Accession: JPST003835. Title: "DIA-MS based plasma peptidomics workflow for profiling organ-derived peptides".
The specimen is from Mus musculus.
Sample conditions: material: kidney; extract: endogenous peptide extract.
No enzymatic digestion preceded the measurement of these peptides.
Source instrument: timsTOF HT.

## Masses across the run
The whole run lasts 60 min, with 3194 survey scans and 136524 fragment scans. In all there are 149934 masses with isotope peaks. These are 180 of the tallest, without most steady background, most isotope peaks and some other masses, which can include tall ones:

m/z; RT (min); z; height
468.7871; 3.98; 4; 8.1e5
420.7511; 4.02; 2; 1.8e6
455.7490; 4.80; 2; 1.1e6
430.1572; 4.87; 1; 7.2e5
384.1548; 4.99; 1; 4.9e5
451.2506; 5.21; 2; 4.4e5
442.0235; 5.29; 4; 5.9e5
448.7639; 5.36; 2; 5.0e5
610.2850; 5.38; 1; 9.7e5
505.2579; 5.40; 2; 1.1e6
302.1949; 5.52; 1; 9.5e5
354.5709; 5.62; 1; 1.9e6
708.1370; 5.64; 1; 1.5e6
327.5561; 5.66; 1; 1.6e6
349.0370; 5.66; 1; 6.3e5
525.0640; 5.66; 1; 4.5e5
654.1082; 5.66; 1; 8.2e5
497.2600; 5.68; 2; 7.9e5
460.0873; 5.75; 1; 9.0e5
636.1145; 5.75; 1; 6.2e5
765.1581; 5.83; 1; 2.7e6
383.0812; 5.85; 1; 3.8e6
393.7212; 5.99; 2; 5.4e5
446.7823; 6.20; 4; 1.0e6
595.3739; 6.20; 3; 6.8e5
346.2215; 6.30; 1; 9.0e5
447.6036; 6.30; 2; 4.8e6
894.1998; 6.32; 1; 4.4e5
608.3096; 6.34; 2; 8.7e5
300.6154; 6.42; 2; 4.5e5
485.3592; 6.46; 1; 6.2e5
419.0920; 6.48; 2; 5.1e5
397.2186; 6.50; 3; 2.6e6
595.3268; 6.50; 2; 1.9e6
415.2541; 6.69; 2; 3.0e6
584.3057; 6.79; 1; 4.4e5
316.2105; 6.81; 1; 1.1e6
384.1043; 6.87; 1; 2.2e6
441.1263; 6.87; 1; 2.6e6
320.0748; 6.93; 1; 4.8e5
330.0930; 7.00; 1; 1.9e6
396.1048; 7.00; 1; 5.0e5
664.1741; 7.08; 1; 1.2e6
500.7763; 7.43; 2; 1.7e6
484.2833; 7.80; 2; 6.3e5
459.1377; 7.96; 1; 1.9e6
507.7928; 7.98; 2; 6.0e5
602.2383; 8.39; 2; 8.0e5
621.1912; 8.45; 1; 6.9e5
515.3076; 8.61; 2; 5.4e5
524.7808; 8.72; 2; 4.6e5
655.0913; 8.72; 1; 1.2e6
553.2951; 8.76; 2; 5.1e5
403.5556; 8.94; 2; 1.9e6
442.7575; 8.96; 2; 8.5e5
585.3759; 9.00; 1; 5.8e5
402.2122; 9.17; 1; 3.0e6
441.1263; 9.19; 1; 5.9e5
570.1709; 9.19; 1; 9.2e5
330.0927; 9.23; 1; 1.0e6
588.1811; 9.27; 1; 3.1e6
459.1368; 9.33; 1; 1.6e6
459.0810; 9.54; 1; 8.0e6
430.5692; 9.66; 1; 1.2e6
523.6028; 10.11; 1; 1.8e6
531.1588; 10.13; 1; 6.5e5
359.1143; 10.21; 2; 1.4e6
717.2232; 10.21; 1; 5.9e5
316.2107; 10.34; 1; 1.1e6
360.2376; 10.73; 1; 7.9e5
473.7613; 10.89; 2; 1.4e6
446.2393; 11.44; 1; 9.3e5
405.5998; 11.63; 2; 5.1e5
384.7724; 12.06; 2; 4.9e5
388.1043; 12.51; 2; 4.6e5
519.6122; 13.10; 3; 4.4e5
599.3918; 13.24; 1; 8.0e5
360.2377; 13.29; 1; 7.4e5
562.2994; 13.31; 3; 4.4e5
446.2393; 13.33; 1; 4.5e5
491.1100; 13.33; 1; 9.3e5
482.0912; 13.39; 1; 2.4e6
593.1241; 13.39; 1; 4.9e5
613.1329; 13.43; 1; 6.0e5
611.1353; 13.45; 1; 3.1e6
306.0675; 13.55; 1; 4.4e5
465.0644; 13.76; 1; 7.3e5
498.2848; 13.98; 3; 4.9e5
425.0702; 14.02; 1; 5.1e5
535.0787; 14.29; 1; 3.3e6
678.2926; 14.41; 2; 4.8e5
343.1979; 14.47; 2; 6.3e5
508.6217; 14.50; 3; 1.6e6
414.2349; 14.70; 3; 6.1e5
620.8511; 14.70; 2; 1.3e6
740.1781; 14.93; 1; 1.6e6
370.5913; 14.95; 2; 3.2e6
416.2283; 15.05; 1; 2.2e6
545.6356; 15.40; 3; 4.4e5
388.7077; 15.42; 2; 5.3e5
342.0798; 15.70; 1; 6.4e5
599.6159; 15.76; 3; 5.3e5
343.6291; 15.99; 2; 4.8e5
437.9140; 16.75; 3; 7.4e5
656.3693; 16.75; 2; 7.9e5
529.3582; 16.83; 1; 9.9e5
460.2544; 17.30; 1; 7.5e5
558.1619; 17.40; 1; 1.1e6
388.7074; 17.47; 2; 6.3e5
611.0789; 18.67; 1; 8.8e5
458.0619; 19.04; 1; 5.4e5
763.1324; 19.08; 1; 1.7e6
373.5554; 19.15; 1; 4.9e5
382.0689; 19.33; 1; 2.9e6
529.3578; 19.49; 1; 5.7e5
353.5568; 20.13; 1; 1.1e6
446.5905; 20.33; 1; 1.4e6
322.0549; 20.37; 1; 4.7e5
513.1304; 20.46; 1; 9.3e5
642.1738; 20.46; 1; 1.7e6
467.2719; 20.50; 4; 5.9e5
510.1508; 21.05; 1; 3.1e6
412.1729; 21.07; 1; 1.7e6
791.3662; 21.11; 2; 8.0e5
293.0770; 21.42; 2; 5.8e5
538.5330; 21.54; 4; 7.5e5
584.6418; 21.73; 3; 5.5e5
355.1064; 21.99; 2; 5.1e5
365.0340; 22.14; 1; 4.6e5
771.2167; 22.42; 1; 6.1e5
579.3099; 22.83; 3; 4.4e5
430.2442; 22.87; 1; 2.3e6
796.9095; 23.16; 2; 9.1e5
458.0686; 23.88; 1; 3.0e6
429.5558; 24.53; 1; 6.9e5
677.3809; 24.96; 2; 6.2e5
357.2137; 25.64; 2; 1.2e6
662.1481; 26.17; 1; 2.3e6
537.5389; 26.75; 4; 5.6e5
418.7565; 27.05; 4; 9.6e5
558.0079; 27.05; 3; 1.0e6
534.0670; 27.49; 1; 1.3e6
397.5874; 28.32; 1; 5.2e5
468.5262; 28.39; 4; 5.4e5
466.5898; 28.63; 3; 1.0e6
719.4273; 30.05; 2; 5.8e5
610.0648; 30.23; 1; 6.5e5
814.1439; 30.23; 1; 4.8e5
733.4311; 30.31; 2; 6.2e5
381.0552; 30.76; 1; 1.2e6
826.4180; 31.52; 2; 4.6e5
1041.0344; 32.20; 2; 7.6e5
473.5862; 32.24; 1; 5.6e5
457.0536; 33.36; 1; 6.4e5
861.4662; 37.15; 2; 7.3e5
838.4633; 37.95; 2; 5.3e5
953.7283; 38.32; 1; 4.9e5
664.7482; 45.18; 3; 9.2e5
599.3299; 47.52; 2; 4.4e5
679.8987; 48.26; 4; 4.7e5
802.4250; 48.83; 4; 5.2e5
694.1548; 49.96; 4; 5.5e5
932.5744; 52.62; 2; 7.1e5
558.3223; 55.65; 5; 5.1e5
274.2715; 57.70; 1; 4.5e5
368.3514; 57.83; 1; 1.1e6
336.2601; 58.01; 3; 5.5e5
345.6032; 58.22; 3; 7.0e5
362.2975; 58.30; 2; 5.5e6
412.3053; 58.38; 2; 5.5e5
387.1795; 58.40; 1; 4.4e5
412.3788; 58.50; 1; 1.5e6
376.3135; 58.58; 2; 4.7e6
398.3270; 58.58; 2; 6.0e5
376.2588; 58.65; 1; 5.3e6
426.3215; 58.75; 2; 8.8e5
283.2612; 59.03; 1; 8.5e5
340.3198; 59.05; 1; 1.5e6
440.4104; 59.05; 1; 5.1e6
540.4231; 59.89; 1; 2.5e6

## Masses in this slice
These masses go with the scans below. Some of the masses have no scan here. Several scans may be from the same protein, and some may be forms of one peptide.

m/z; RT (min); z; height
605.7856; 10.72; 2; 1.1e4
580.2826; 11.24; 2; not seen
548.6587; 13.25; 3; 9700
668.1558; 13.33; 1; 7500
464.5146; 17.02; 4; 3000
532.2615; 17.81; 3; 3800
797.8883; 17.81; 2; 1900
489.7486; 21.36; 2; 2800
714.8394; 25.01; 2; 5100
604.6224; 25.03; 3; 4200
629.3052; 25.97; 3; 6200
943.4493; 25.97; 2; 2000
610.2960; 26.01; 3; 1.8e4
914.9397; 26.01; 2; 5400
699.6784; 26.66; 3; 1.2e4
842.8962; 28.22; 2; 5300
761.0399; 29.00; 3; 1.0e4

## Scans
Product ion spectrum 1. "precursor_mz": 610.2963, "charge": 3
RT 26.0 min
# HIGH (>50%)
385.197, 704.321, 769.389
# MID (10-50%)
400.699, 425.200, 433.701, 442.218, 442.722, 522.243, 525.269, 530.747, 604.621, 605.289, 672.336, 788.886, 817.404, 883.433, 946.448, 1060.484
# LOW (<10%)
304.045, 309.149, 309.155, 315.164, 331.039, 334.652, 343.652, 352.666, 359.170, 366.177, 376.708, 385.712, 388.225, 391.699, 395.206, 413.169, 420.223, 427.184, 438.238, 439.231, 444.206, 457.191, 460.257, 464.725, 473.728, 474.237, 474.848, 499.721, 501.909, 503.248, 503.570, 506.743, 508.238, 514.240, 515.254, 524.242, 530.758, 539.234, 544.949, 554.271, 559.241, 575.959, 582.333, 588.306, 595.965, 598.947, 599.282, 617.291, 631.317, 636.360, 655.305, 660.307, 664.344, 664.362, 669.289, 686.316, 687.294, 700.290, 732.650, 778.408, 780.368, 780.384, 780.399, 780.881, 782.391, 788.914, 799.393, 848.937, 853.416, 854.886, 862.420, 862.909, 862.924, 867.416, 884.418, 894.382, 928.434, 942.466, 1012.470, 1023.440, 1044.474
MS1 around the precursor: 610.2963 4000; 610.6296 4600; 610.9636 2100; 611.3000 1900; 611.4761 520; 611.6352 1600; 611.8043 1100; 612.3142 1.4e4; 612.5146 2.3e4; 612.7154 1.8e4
Peptide: TKSADNSLENPFSKGFS
Estimated confidence: very strong
Fragment annotation: 438.238 y(4), 525.269 y(5), 672.336 y(6), 769.389 y(7), 385.197 y(7)^2+, 883.433 y(8), 442.218 y(8)^2+, 1012.470 y(9), 506.743 y(9)^2+, 388.225 b(4), 503.248 b(5), 617.291 b(6), 309.149 b(6)^2+, 704.321 b(7), 352.666 b(7)^2+, 817.404 b(8), 946.448 b(9), 473.728 b(9)^2+, 1060.484 b(10), 530.747 b(10)^2+, 788.886 b(15)^2+, 862.420 b(16)^2+, 420.223 y(4)-18, 508.238 y(5)-17, 655.305 y(6)-17, 433.701 y(8)-17^2+, 554.271 y(10)-18^2+, 599.282 b(6)-18, 686.316 b(7)-18, 687.294 b(7)-17, 799.393 b(8)-18, 400.699 b(8)-17^2+, 928.434 b(9)-18, 464.725 b(9)-18^2+, 522.243 b(10)-17^2+, 780.368 b(15)-17^2+, 853.416 b(16)-18^2+, 604.621 precursor-17^3+, 359.170 internal-NPF, 460.257 internal-PFSK, 664.344 internal-PFSKGF, 862.924 b(16)^2+ iso1

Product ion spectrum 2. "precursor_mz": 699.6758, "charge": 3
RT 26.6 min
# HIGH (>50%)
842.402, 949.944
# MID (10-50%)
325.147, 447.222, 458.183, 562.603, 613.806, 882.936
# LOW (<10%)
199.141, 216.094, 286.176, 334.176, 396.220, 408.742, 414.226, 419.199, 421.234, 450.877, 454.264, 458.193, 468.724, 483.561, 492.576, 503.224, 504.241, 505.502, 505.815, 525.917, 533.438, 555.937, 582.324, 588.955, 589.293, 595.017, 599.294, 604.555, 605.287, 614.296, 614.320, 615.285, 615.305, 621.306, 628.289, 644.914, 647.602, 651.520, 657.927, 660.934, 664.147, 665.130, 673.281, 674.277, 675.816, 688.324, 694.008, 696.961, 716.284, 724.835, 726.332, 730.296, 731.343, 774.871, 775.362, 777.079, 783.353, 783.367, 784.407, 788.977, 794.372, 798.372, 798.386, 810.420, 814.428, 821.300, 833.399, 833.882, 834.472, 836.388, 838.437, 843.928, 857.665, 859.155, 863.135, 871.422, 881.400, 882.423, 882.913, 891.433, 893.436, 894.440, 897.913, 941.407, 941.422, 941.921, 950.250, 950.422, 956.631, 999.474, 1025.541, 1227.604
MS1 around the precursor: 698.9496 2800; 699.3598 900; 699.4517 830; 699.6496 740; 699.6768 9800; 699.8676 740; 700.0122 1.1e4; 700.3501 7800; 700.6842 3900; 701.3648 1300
Peptide: VVSQPASSDPHRSPFGNPFA
Estimated confidence: strong
Fragment annotation: 334.176 y(3), 836.388 y(8), 613.806 y(11)^2+, 842.402 y(16)^2+, 949.944 y(18)^2+, 999.474 y(19)^2+, 199.141 b(2), 286.176 b(3), 582.324 b(6), 871.422 b(9), 882.423 b(17)^2+, 605.287 y(11)-17^2+, 833.399 y(16)-18^2+, 833.882 y(16)-17^2+, 897.913 y(17)-17^2+, 941.422 y(18)-17^2+, 396.220 b(4)-18, 694.008 precursor-17^3+, 941.921 y(18)-17^2+ iso1

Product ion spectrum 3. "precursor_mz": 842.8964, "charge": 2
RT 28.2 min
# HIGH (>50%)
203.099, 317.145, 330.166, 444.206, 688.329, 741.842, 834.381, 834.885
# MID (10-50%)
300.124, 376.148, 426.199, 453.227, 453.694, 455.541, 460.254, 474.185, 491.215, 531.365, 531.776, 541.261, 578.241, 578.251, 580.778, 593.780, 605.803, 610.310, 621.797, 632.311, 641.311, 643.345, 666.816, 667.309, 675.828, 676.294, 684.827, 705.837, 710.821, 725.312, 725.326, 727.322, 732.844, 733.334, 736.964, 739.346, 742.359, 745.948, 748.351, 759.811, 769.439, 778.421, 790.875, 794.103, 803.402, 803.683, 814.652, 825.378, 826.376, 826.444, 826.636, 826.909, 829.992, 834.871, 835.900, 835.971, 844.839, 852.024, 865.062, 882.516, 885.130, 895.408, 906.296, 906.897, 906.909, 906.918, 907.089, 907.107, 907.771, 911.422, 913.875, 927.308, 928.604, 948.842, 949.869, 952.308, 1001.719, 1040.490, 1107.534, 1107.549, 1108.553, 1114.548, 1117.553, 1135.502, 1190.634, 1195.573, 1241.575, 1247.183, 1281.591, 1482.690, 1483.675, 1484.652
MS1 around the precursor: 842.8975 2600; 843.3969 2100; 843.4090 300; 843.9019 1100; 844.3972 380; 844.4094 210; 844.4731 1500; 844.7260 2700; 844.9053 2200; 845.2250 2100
Peptide: SLENPFSKGFSSSNPS
Estimated confidence: very strong
Fragment annotation: 203.099 y(2), 317.145 y(3), 491.215 y(5), 578.241 y(6), 725.312 y(7), 1241.575 y(12), 1484.652 y(14), 330.166 b(3), 444.206 b(4), 541.261 b(5), 688.329 b(6), 1107.549 b(10), 1281.591 b(12), 641.311 b(12)^2+, 684.827 b(13)^2+, 1482.690 b(14), 741.842 b(14)^2+, 300.124 y(3)-17, 474.185 y(5)-17, 790.875 y(15)-17^2+, 426.199 b(4)-18, 632.311 b(12)-18^2+, 675.828 b(13)-18^2+, 732.844 b(14)-18^2+, 733.334 b(14)-17^2+, 834.381 precursor-17^2+, 376.148 internal-SSSN, 460.254 internal-PFSK, 834.885 precursor-17^2+ iso1, 1108.553 b(10) iso1

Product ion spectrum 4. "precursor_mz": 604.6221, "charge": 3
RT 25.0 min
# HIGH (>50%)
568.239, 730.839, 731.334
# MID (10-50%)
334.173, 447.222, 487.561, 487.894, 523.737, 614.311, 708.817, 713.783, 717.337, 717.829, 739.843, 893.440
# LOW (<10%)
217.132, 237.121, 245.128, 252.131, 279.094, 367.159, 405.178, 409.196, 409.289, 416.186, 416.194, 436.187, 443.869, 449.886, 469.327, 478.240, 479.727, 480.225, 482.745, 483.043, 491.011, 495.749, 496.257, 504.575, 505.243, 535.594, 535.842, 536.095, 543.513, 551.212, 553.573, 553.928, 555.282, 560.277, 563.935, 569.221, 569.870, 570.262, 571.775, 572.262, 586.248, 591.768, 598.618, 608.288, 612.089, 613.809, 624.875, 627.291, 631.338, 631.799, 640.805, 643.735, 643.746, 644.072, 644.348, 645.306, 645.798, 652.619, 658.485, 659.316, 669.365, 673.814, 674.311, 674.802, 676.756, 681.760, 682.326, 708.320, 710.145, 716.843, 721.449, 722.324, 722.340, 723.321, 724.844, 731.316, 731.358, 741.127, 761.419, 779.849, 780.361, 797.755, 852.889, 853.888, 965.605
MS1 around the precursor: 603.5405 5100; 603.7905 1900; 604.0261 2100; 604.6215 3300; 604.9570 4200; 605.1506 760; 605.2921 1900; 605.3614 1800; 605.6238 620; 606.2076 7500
Peptide: QPASSDPHRSPFGNPFA
Estimated confidence: very weak
Fragment annotation: 237.121 y(2), 334.173 y(3), 505.243 y(5), 613.809 y(11)^2+, 586.248 b(6), 739.843 b(14)^2+, 367.159 b(4)-17, 568.239 b(6)-18, 569.221 b(6)-17, 479.727 b(9)-18^2+, 480.225 b(9)-17^2+, 523.737 b(10)-17^2+, 571.775 b(11)-18^2+, 572.262 b(11)-17^2+, 645.306 b(12)-18^2+, 645.798 b(12)-17^2+, 673.814 b(13)-18^2+, 674.311 b(13)-17^2+, 730.839 b(14)-18^2+, 731.334 b(14)-17^2+, 779.849 b(15)-17^2+, 852.889 b(16)-18^2+, 598.618 precursor-18^3+, 217.132 internal-PF-28, 245.128 internal-PF, 416.194 internal-PFGN, 614.311 y(11)^2+ iso1

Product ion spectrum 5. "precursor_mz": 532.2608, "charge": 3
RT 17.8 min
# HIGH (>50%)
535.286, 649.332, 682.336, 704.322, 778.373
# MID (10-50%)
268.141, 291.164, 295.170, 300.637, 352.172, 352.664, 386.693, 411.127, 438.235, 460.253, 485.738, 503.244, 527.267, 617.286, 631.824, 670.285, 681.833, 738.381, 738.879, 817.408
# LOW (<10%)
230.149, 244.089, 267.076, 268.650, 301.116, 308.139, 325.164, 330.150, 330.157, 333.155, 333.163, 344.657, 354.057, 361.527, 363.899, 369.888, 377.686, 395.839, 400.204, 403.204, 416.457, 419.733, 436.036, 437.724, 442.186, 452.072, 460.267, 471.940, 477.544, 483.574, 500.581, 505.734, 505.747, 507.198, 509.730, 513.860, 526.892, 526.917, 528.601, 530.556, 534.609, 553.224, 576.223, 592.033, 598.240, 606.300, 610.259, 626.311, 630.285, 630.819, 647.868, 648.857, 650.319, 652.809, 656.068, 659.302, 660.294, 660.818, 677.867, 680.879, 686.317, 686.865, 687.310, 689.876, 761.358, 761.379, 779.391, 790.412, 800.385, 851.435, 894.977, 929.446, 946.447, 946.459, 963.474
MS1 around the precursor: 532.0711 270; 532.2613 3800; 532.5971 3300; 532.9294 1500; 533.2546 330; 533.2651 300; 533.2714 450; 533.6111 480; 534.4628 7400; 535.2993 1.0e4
Relative to scan 1, this peptide measures about 234.11 Da lighter. Shared peaks include scan 1's b(5), b(6), b(7), b(7)^2+, b(8) and b(9). Moved by the same mass, divided by the ion's charge: scan 1's y(5) to 291.164 (y(3) here), y(6) to 438.235 (y(4) here), y(7) to 535.286 (y(5) here), y(8) to 649.332 (y(6) here), y(8)^2+ to 325.164 (y(6)^2+ here).
Peptide: TKSADNSLENPFSKG
Estimated confidence: very strong
Fragment annotation: 291.164 y(3), 438.235 y(4), 535.286 y(5), 649.332 y(6), 325.164 y(6)^2+, 778.373 y(7), 230.149 b(2), 503.244 b(5), 617.286 b(6), 704.322 b(7), 352.664 b(7)^2+, 817.408 b(8), 946.447 b(9), 652.809 b(12)^2+, 437.724 y(8)-17^2+, 300.637 b(6)-17^2+, 686.317 b(7)-18, 800.385 b(8)-17, 400.204 b(8)-18^2+, 687.310 b(13)-18^2+, 301.116 internal-ADN, 460.253 internal-PFSK

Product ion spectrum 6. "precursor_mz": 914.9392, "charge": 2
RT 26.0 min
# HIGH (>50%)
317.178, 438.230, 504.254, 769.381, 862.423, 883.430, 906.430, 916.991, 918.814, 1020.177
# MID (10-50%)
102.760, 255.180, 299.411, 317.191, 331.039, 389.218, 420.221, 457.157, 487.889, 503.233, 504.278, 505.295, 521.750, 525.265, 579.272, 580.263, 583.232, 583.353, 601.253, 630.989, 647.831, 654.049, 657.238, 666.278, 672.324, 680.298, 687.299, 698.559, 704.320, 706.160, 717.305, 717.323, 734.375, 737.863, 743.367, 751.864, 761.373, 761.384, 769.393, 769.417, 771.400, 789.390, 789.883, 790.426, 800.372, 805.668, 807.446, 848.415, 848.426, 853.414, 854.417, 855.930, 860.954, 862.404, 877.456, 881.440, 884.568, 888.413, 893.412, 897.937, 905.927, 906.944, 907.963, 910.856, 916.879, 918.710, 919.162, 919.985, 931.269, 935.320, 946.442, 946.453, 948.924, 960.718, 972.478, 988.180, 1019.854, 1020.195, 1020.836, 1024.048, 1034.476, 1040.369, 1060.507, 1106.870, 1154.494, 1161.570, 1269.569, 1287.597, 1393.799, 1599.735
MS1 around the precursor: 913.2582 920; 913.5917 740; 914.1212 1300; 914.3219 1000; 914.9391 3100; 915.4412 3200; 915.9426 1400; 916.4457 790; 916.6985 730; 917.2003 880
Same neutral mass as scan 1, in a different charge state and at about the same time. Shared peaks include that scan's b(9), b(10), b(16)^2+, y(4), y(5), y(6), y(7) and y(8).
Peptide: TKSADNSLENPFSKGFS
Estimated confidence: very strong
Fragment annotation: 438.230 y(4), 525.265 y(5), 672.324 y(6), 769.393 y(7), 883.430 y(8), 1599.735 y(15), 800.372 y(15)^2+, 317.178 b(3), 704.320 b(7), 946.453 b(9), 1060.507 b(10), 579.272 b(11)^2+, 862.423 b(16)^2+, 420.221 y(4)-18, 687.299 b(7)-17, 521.750 b(10)-18^2+, 1287.597 b(12)-17, 751.864 b(14)-17^2+, 853.414 b(16)-18^2+, 905.927 precursor-18^2+, 906.430 precursor-17^2+

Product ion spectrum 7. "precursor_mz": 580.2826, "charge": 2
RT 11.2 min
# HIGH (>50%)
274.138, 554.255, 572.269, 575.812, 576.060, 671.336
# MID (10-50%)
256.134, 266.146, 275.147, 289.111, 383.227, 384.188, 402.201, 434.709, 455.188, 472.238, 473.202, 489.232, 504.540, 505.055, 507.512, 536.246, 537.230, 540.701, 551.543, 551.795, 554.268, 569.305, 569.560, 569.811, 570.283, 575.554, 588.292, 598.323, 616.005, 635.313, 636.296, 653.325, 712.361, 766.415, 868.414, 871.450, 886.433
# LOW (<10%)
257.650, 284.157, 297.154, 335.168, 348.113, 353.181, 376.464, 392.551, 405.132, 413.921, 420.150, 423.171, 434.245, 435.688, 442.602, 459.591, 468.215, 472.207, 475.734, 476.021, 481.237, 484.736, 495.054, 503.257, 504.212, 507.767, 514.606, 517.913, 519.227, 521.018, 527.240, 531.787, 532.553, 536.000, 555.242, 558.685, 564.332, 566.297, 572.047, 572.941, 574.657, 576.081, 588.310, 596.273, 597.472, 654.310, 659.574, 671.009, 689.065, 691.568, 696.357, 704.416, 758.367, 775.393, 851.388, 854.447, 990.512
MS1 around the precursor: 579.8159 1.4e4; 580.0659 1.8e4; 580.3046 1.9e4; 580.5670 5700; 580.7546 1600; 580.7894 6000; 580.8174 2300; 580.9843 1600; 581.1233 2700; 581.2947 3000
Peptide: SSNPSVVSQPAS
Estimated confidence: very strong
Fragment annotation: 274.138 y(3), 402.201 y(4), 489.232 y(5), 588.292 y(6), 871.450 y(9), 289.111 b(3), 473.202 b(5), 572.269 b(6), 671.336 b(7), 758.367 b(8), 886.433 b(9), 384.188 y(4)-18, 472.207 y(5)-17, 570.283 y(6)-18, 455.188 b(5)-18, 554.255 b(6)-18, 555.242 b(6)-17, 653.325 b(7)-18, 654.310 b(7)-17, 868.414 b(9)-18, 297.154 internal-QPA, 383.227 internal-PSVV, 598.323 internal-PSVVSQ

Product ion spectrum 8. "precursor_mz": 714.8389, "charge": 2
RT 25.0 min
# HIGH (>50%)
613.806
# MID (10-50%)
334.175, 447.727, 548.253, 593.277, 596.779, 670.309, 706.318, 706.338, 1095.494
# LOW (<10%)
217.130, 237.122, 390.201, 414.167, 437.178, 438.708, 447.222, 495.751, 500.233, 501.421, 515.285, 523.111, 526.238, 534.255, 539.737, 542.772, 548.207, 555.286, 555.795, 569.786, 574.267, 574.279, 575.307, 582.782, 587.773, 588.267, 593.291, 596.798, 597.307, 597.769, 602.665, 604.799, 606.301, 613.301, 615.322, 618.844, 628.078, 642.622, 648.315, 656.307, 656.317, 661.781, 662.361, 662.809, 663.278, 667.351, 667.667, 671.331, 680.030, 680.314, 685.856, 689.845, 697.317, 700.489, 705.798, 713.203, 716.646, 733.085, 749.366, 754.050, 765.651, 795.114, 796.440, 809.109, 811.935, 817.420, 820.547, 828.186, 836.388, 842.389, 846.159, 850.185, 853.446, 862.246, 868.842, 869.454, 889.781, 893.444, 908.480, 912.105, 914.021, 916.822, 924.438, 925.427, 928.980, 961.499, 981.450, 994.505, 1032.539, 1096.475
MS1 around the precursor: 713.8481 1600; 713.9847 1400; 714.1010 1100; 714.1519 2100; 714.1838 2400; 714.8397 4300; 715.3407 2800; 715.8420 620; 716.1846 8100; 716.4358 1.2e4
Compared with scan 2, this peptide measures about 668.34 Da lighter. Recurring here: that scan's y(3), y(8) and y(11)^2+. Moved by the same mass, divided by the ion's charge: scan 2's b(17)^2+ to 548.253 (b(10)^2+ here).
Peptide: SDPHRSPFGNPFA
Estimated confidence: very strong
Fragment annotation: 237.122 y(2), 334.175 y(3), 749.366 y(7), 836.388 y(8), 613.806 y(11)^2+, 671.331 y(12)^2+, 437.178 b(4), 593.277 b(5), 680.314 b(6), 924.438 b(8), 981.450 b(9), 1095.494 b(10), 548.253 b(10)^2+, 596.779 b(11)^2+, 670.309 b(12)^2+, 604.799 y(11)-18^2+, 662.809 y(12)-17^2+, 663.278 b(6)-17, 539.737 b(10)-17^2+, 587.773 b(11)-18^2+, 588.267 b(11)-17^2+, 706.318 precursor-17^2+, 575.307 internal-PHRSP

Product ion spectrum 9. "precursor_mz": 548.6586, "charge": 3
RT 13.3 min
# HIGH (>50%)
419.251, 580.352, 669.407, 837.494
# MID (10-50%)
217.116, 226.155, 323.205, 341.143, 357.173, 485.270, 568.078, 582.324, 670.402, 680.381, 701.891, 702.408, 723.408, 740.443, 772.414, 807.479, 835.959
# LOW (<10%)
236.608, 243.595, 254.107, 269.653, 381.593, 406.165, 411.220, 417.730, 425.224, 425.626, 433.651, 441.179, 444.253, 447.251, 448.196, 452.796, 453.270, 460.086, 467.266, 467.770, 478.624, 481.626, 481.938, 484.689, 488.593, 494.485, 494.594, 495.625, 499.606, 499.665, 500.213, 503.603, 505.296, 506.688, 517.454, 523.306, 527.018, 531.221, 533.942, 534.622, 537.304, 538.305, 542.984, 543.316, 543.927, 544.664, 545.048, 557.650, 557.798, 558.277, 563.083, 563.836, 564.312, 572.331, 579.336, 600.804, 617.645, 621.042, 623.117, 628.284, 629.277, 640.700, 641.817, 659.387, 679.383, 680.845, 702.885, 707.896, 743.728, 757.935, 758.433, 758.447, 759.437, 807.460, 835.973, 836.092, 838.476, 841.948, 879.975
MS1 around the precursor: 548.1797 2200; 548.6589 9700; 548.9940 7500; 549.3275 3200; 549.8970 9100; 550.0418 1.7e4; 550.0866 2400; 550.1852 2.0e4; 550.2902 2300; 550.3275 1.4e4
Peptide: KINEPPKPAPRQGVL
Estimated confidence: very strong
Fragment annotation: 669.407 y(6), 740.443 y(7), 837.494 y(8), 419.251 y(8)^2+, 580.352 y(11)^2+, 701.891 y(13)^2+, 758.433 y(14)^2+, 485.270 b(4), 582.324 b(5), 679.383 b(6), 807.479 b(7), 723.408 y(7)-17, 523.306 y(10)-17^2+, 467.266 b(4)-18, 564.312 b(5)-18, 444.253 b(8)-17^2+, 542.984 precursor-17^3+, 226.155 internal-PK, 323.205 internal-PPK, 341.143 internal-NEP, 543.316 precursor-17^3+ iso1

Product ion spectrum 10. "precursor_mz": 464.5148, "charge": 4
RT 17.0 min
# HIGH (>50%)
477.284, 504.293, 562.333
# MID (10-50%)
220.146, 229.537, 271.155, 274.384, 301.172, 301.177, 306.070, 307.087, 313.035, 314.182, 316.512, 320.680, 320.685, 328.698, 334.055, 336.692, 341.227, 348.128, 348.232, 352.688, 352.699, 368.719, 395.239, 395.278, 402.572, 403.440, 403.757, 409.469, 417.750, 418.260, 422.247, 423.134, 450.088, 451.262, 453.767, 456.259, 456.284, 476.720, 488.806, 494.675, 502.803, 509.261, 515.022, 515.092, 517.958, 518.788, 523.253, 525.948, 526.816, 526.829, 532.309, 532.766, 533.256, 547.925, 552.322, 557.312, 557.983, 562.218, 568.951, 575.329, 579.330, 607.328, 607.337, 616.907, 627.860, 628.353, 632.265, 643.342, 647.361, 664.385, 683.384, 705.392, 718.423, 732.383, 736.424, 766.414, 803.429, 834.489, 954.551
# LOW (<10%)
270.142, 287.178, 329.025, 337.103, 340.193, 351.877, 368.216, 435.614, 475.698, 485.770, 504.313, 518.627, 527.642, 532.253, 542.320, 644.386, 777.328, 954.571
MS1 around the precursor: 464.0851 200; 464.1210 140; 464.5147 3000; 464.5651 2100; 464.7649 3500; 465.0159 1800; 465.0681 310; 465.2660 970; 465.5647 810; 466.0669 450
Peptide: ALRYPMAVGLNKGHKVT
Estimated confidence: very strong
Fragment annotation: 271.155 y(5)^2+, 477.284 y(9)^2+, 526.816 y(10)^2+, 562.333 y(11)^2+, 627.860 y(12)^2+, 451.262 y(13)^3+, 341.227 b(3), 504.293 b(4), 301.177 b(5)^2+, 732.383 b(6), 803.429 b(7), 579.330 b(16)^3+, 766.414 y(7)-17

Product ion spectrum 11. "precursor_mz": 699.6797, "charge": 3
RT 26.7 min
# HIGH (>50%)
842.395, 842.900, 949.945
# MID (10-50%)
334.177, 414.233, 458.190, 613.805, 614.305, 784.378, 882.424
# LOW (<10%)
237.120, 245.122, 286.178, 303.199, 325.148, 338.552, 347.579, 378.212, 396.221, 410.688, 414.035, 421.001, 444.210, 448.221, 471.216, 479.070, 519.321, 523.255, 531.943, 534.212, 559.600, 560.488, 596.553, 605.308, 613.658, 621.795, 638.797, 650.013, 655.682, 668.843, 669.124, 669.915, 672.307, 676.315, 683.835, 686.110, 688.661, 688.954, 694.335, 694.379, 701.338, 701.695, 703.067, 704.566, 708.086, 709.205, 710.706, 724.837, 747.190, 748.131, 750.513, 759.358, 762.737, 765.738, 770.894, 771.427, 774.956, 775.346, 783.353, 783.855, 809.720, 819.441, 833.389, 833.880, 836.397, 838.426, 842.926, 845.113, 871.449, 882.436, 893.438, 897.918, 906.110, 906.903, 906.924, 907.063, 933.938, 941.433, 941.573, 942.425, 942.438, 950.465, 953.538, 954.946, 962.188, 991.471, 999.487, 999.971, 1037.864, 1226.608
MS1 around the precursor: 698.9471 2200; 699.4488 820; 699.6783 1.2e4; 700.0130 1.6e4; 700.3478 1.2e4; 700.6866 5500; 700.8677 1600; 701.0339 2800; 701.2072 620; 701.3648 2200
Same precursor as scan 2 and at about the same time. Recurring here: scan 2's b(3), b(17)^2+, y(3), y(8), y(11)^2+, y(16)^2+, y(18)^2+ and y(19)^2+.
Peptide: VVSQPASSDPHRSPFGNPFA
Estimated confidence: strong
Fragment annotation: 237.120 y(2), 334.177 y(3), 448.221 y(4), 836.397 y(8), 1226.608 y(11), 613.805 y(11)^2+, 842.395 y(16)^2+, 949.945 y(18)^2+, 999.487 y(19)^2+, 286.178 b(3), 414.233 b(4), 882.424 b(17)^2+, 833.389 y(16)-18^2+, 833.880 y(16)-17^2+, 897.918 y(17)-17^2+, 941.433 y(18)-17^2+, 396.221 b(4)-18, 950.465 b(10)-18, 458.190 internal-PASSD, 842.900 y(16)^2+ iso1

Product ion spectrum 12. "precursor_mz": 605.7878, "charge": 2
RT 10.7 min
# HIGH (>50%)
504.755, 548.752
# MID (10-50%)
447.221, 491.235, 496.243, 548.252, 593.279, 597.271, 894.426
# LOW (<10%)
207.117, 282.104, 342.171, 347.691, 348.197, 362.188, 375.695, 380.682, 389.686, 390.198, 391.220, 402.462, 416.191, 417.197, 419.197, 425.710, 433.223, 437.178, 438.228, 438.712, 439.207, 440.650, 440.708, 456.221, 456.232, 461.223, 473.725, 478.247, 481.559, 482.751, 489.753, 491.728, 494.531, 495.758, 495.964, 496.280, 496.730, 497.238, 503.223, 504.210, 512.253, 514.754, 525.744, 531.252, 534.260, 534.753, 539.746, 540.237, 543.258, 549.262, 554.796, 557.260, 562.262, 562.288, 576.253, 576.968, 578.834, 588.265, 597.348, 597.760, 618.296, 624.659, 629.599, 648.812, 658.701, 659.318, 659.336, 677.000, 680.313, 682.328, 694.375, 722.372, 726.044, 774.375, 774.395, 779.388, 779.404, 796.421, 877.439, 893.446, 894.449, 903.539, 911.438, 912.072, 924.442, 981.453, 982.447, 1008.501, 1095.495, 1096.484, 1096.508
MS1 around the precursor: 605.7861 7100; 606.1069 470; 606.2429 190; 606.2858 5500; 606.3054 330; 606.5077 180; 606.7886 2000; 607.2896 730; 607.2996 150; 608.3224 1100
Against scan 8, this peptide measures about 218.10 Da lighter. Recurring here: scan 8's b(4), b(5), b(6), b(8), b(9), b(10) and b(10)^2+. Moved by the same mass, divided by the ion's charge: that scan's y(7) to 531.252 (y(5) here), y(8) to 618.296 (y(6) here), y(11)^2+ to 504.755 (y(9)^2+ here).
Peptide: SDPHRSPFGNP
Estimated confidence: very strong
Fragment annotation: 531.252 y(5), 618.296 y(6), 774.395 y(7), 911.438 y(8), 456.232 y(8)^2+, 1008.501 y(9), 504.755 y(9)^2+, 562.262 y(10)^2+, 437.178 b(4), 593.279 b(5), 680.313 b(6), 924.442 b(8), 981.453 b(9), 491.235 b(9)^2+, 1095.495 b(10), 548.252 b(10)^2+, 416.191 y(4)-18, 893.446 y(8)-18, 894.426 y(8)-17, 447.221 y(8)-18^2+, 495.758 y(9)-18^2+, 496.243 y(9)-17^2+, 282.104 b(3)-18, 576.253 b(5)-17, 539.746 b(10)-17^2+, 597.271 precursor-17^2+, 391.220 internal-PHR, 722.372 internal-PHRSPF

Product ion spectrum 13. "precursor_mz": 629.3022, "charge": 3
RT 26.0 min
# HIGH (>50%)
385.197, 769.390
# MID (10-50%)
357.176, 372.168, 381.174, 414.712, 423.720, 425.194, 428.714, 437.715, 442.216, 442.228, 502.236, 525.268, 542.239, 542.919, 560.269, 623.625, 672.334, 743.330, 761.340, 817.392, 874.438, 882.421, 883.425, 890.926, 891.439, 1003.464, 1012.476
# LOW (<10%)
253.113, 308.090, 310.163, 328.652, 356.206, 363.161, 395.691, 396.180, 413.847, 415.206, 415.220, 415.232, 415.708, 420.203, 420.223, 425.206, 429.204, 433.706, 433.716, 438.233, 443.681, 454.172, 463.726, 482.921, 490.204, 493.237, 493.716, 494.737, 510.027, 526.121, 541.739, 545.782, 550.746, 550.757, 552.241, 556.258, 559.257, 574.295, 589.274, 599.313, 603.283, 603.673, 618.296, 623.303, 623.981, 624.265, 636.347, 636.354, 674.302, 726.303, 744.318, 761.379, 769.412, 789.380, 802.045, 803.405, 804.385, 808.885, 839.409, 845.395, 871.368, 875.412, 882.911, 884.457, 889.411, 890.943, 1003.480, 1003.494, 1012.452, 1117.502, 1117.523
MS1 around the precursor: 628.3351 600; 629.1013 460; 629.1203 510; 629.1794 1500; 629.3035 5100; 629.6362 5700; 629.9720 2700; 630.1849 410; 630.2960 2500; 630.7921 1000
Relative to scan 1, the neutral mass is about 57.02 Da heavier. The peaks in common include scan 1's y(4), y(5), y(6), y(7), y(7)^2+, y(8), y(8)^2+ and y(9). Shifted by that mass, divided by the ion's charge: scan 1's b(5) to 560.269 (b(6) here), b(6) to 674.302 (b(7) here), b(7) to 761.340 (b(8) here), b(7)^2+ to 381.174 (b(8)^2+ here), b(9) to 1003.464 (b(10) here).
Peptide: GTKSADNSLENPFSKGFS
Estimated confidence: very strong
Fragment annotation: 253.113 y(2), 438.233 y(4), 525.268 y(5), 672.334 y(6), 769.390 y(7), 385.197 y(7)^2+, 883.425 y(8), 442.216 y(8)^2+, 1012.476 y(9), 560.269 b(6), 674.302 b(7), 761.340 b(8), 381.174 b(8)^2+, 437.715 b(9)^2+, 1003.464 b(10), 502.236 b(10)^2+, 1117.502 b(11), 559.257 b(11)^2+, 817.392 b(16)^2+, 890.926 b(17)^2+, 420.223 y(4)-18, 433.706 y(8)-17^2+, 357.176 b(4)-17, 328.652 b(7)-18^2+, 743.330 b(8)-18, 744.318 b(8)-17, 372.168 b(8)-18^2+, 428.714 b(9)-18^2+, 429.204 b(9)-17^2+, 493.237 b(10)-18^2+, 493.716 b(10)-17^2+, 550.746 b(11)-17^2+, 808.885 b(16)-17^2+, 882.421 b(17)-17^2+, 623.303 precursor-18^3+, 623.625 precursor-17^3+

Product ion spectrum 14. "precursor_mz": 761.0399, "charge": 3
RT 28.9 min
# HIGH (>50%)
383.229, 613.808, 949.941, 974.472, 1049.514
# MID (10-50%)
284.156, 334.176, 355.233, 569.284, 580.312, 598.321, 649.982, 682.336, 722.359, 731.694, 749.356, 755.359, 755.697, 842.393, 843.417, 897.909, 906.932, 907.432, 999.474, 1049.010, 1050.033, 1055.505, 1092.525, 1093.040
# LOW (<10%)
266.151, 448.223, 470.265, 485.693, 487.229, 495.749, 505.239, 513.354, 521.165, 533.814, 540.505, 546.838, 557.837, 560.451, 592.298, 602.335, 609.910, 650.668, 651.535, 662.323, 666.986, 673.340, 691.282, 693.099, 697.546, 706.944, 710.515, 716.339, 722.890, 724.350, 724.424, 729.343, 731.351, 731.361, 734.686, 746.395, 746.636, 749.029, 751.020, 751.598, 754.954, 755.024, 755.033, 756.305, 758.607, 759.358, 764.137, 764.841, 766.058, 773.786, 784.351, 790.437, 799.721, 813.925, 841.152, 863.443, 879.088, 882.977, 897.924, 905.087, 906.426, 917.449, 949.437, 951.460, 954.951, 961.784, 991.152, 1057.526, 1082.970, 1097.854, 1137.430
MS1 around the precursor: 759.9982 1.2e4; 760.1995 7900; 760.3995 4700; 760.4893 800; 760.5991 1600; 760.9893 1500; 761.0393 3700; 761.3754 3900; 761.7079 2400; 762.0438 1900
Relative to scan 11, the neutral mass is about 184.08 Da heavier. Shared peaks include that scan's y(3), y(4), y(11)^2+, y(16)^2+, y(18)^2+ and y(19)^2+. Shifted by that mass, divided by the ion's charge: scan 11's b(3) to 470.265 (b(5) here), b(4) to 598.321 (b(6) here), b(17)^2+ to 974.472 (b(19)^2+ here).
Peptide: PSVVSQPASSDPHRSPFGNPFA
Estimated confidence: very strong
Fragment annotation: 334.176 y(3), 448.223 y(4), 505.239 y(5), 749.356 y(7), 613.808 y(11)^2+, 842.393 y(16)^2+, 906.426 y(17)^2+, 949.941 y(18)^2+, 999.474 y(19)^2+, 1049.010 y(20)^2+, 1092.525 y(21)^2+, 284.156 b(3), 383.229 b(4), 470.265 b(5), 598.321 b(6), 1055.505 b(11), 917.449 b(18)^2+, 974.472 b(19)^2+, 662.323 y(12)-18^2+, 897.909 y(17)-17^2+, 266.151 b(3)-18, 580.312 b(6)-18, 355.233 a(4), 755.033 precursor-18^3+, 755.359 precursor-17^3+, 755.697 precursor-17^3+ iso1, 906.932 y(17)^2+ iso1, 907.432 y(17)^2+ iso2, 1049.514 y(20)^2+ iso1

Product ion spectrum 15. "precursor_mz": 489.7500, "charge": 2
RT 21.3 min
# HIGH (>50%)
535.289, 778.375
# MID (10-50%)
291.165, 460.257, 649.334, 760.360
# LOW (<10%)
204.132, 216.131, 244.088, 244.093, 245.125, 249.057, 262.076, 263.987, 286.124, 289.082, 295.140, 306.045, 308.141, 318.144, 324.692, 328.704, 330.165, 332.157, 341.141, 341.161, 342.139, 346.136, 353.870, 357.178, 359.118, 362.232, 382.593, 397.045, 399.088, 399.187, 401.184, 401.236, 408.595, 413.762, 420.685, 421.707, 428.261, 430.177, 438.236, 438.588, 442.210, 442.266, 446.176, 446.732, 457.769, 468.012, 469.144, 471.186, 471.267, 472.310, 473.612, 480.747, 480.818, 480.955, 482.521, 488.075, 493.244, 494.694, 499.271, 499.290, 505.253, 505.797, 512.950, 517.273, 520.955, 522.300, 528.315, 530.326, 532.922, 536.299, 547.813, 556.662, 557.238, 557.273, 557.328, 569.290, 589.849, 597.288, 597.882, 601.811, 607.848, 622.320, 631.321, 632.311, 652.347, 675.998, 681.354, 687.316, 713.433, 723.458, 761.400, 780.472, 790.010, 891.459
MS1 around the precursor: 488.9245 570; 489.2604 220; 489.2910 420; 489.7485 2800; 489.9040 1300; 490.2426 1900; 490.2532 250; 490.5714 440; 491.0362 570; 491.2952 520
Compared with scan 5, this peptide measures about 616.28 Da lighter. Recurring here: scan 5's y(3), y(4), y(5), y(6) and y(7). Moved by the same mass: that scan's b(9) to 330.165 (b(3) here).
Peptide: SLENPFSKG
Estimated confidence: very strong
Fragment annotation: 204.132 y(2), 291.165 y(3), 438.236 y(4), 535.289 y(5), 649.334 y(6), 778.375 y(7), 891.459 y(8), 330.165 b(3), 517.273 y(5)-18, 631.321 y(6)-18, 632.311 y(6)-17, 760.360 y(7)-18, 480.747 precursor-18^2+, 244.093 internal-EN, 357.178 internal-LEN, 460.257 internal-PFSK

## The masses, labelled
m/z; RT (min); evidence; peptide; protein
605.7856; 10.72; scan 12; SDPHRSPFGNP; Dab2
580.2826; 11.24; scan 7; SSNPSVVSQPAS; Dab2
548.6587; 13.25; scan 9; KINEPPKPAPRQGVL; Dab2
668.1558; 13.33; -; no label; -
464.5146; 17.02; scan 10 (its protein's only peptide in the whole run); ALRYPMAVGLNKGHKVT; Rpl36 (rests on one peptide)
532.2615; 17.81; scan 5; TKSADNSLENPFSKG; Dab2
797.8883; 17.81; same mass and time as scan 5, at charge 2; TKSADNSLENPFSKG; Dab2
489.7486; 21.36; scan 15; SLENPFSKG; Dab2
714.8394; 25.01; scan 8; SDPHRSPFGNPFA; Dab2
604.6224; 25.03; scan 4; QPASSDPHRSPFGNPFA (only a guess); Dab2, if the peptide is right
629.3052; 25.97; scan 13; GTKSADNSLENPFSKGFS; Dab2
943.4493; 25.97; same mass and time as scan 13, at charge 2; GTKSADNSLENPFSKGFS; Dab2
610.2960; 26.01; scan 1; TKSADNSLENPFSKGFS; Dab2
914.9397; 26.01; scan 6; TKSADNSLENPFSKGFS; Dab2
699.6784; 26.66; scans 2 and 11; VVSQPASSDPHRSPFGNPFA; Dab2
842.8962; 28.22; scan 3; SLENPFSKGFSSSNPS; Dab2
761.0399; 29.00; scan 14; PSVVSQPASSDPHRSPFGNPFA; Dab2

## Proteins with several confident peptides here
- Scans 1, 2, 3, 5, 6, 7, 8, 9, 11, 12, 13, 14 and 15: 11 peptides of Disabled homolog 2 (Dab2, P98078). These scans cover residues 708-722 and 724-766 of its 766 residues. Scan 4 may belong here too.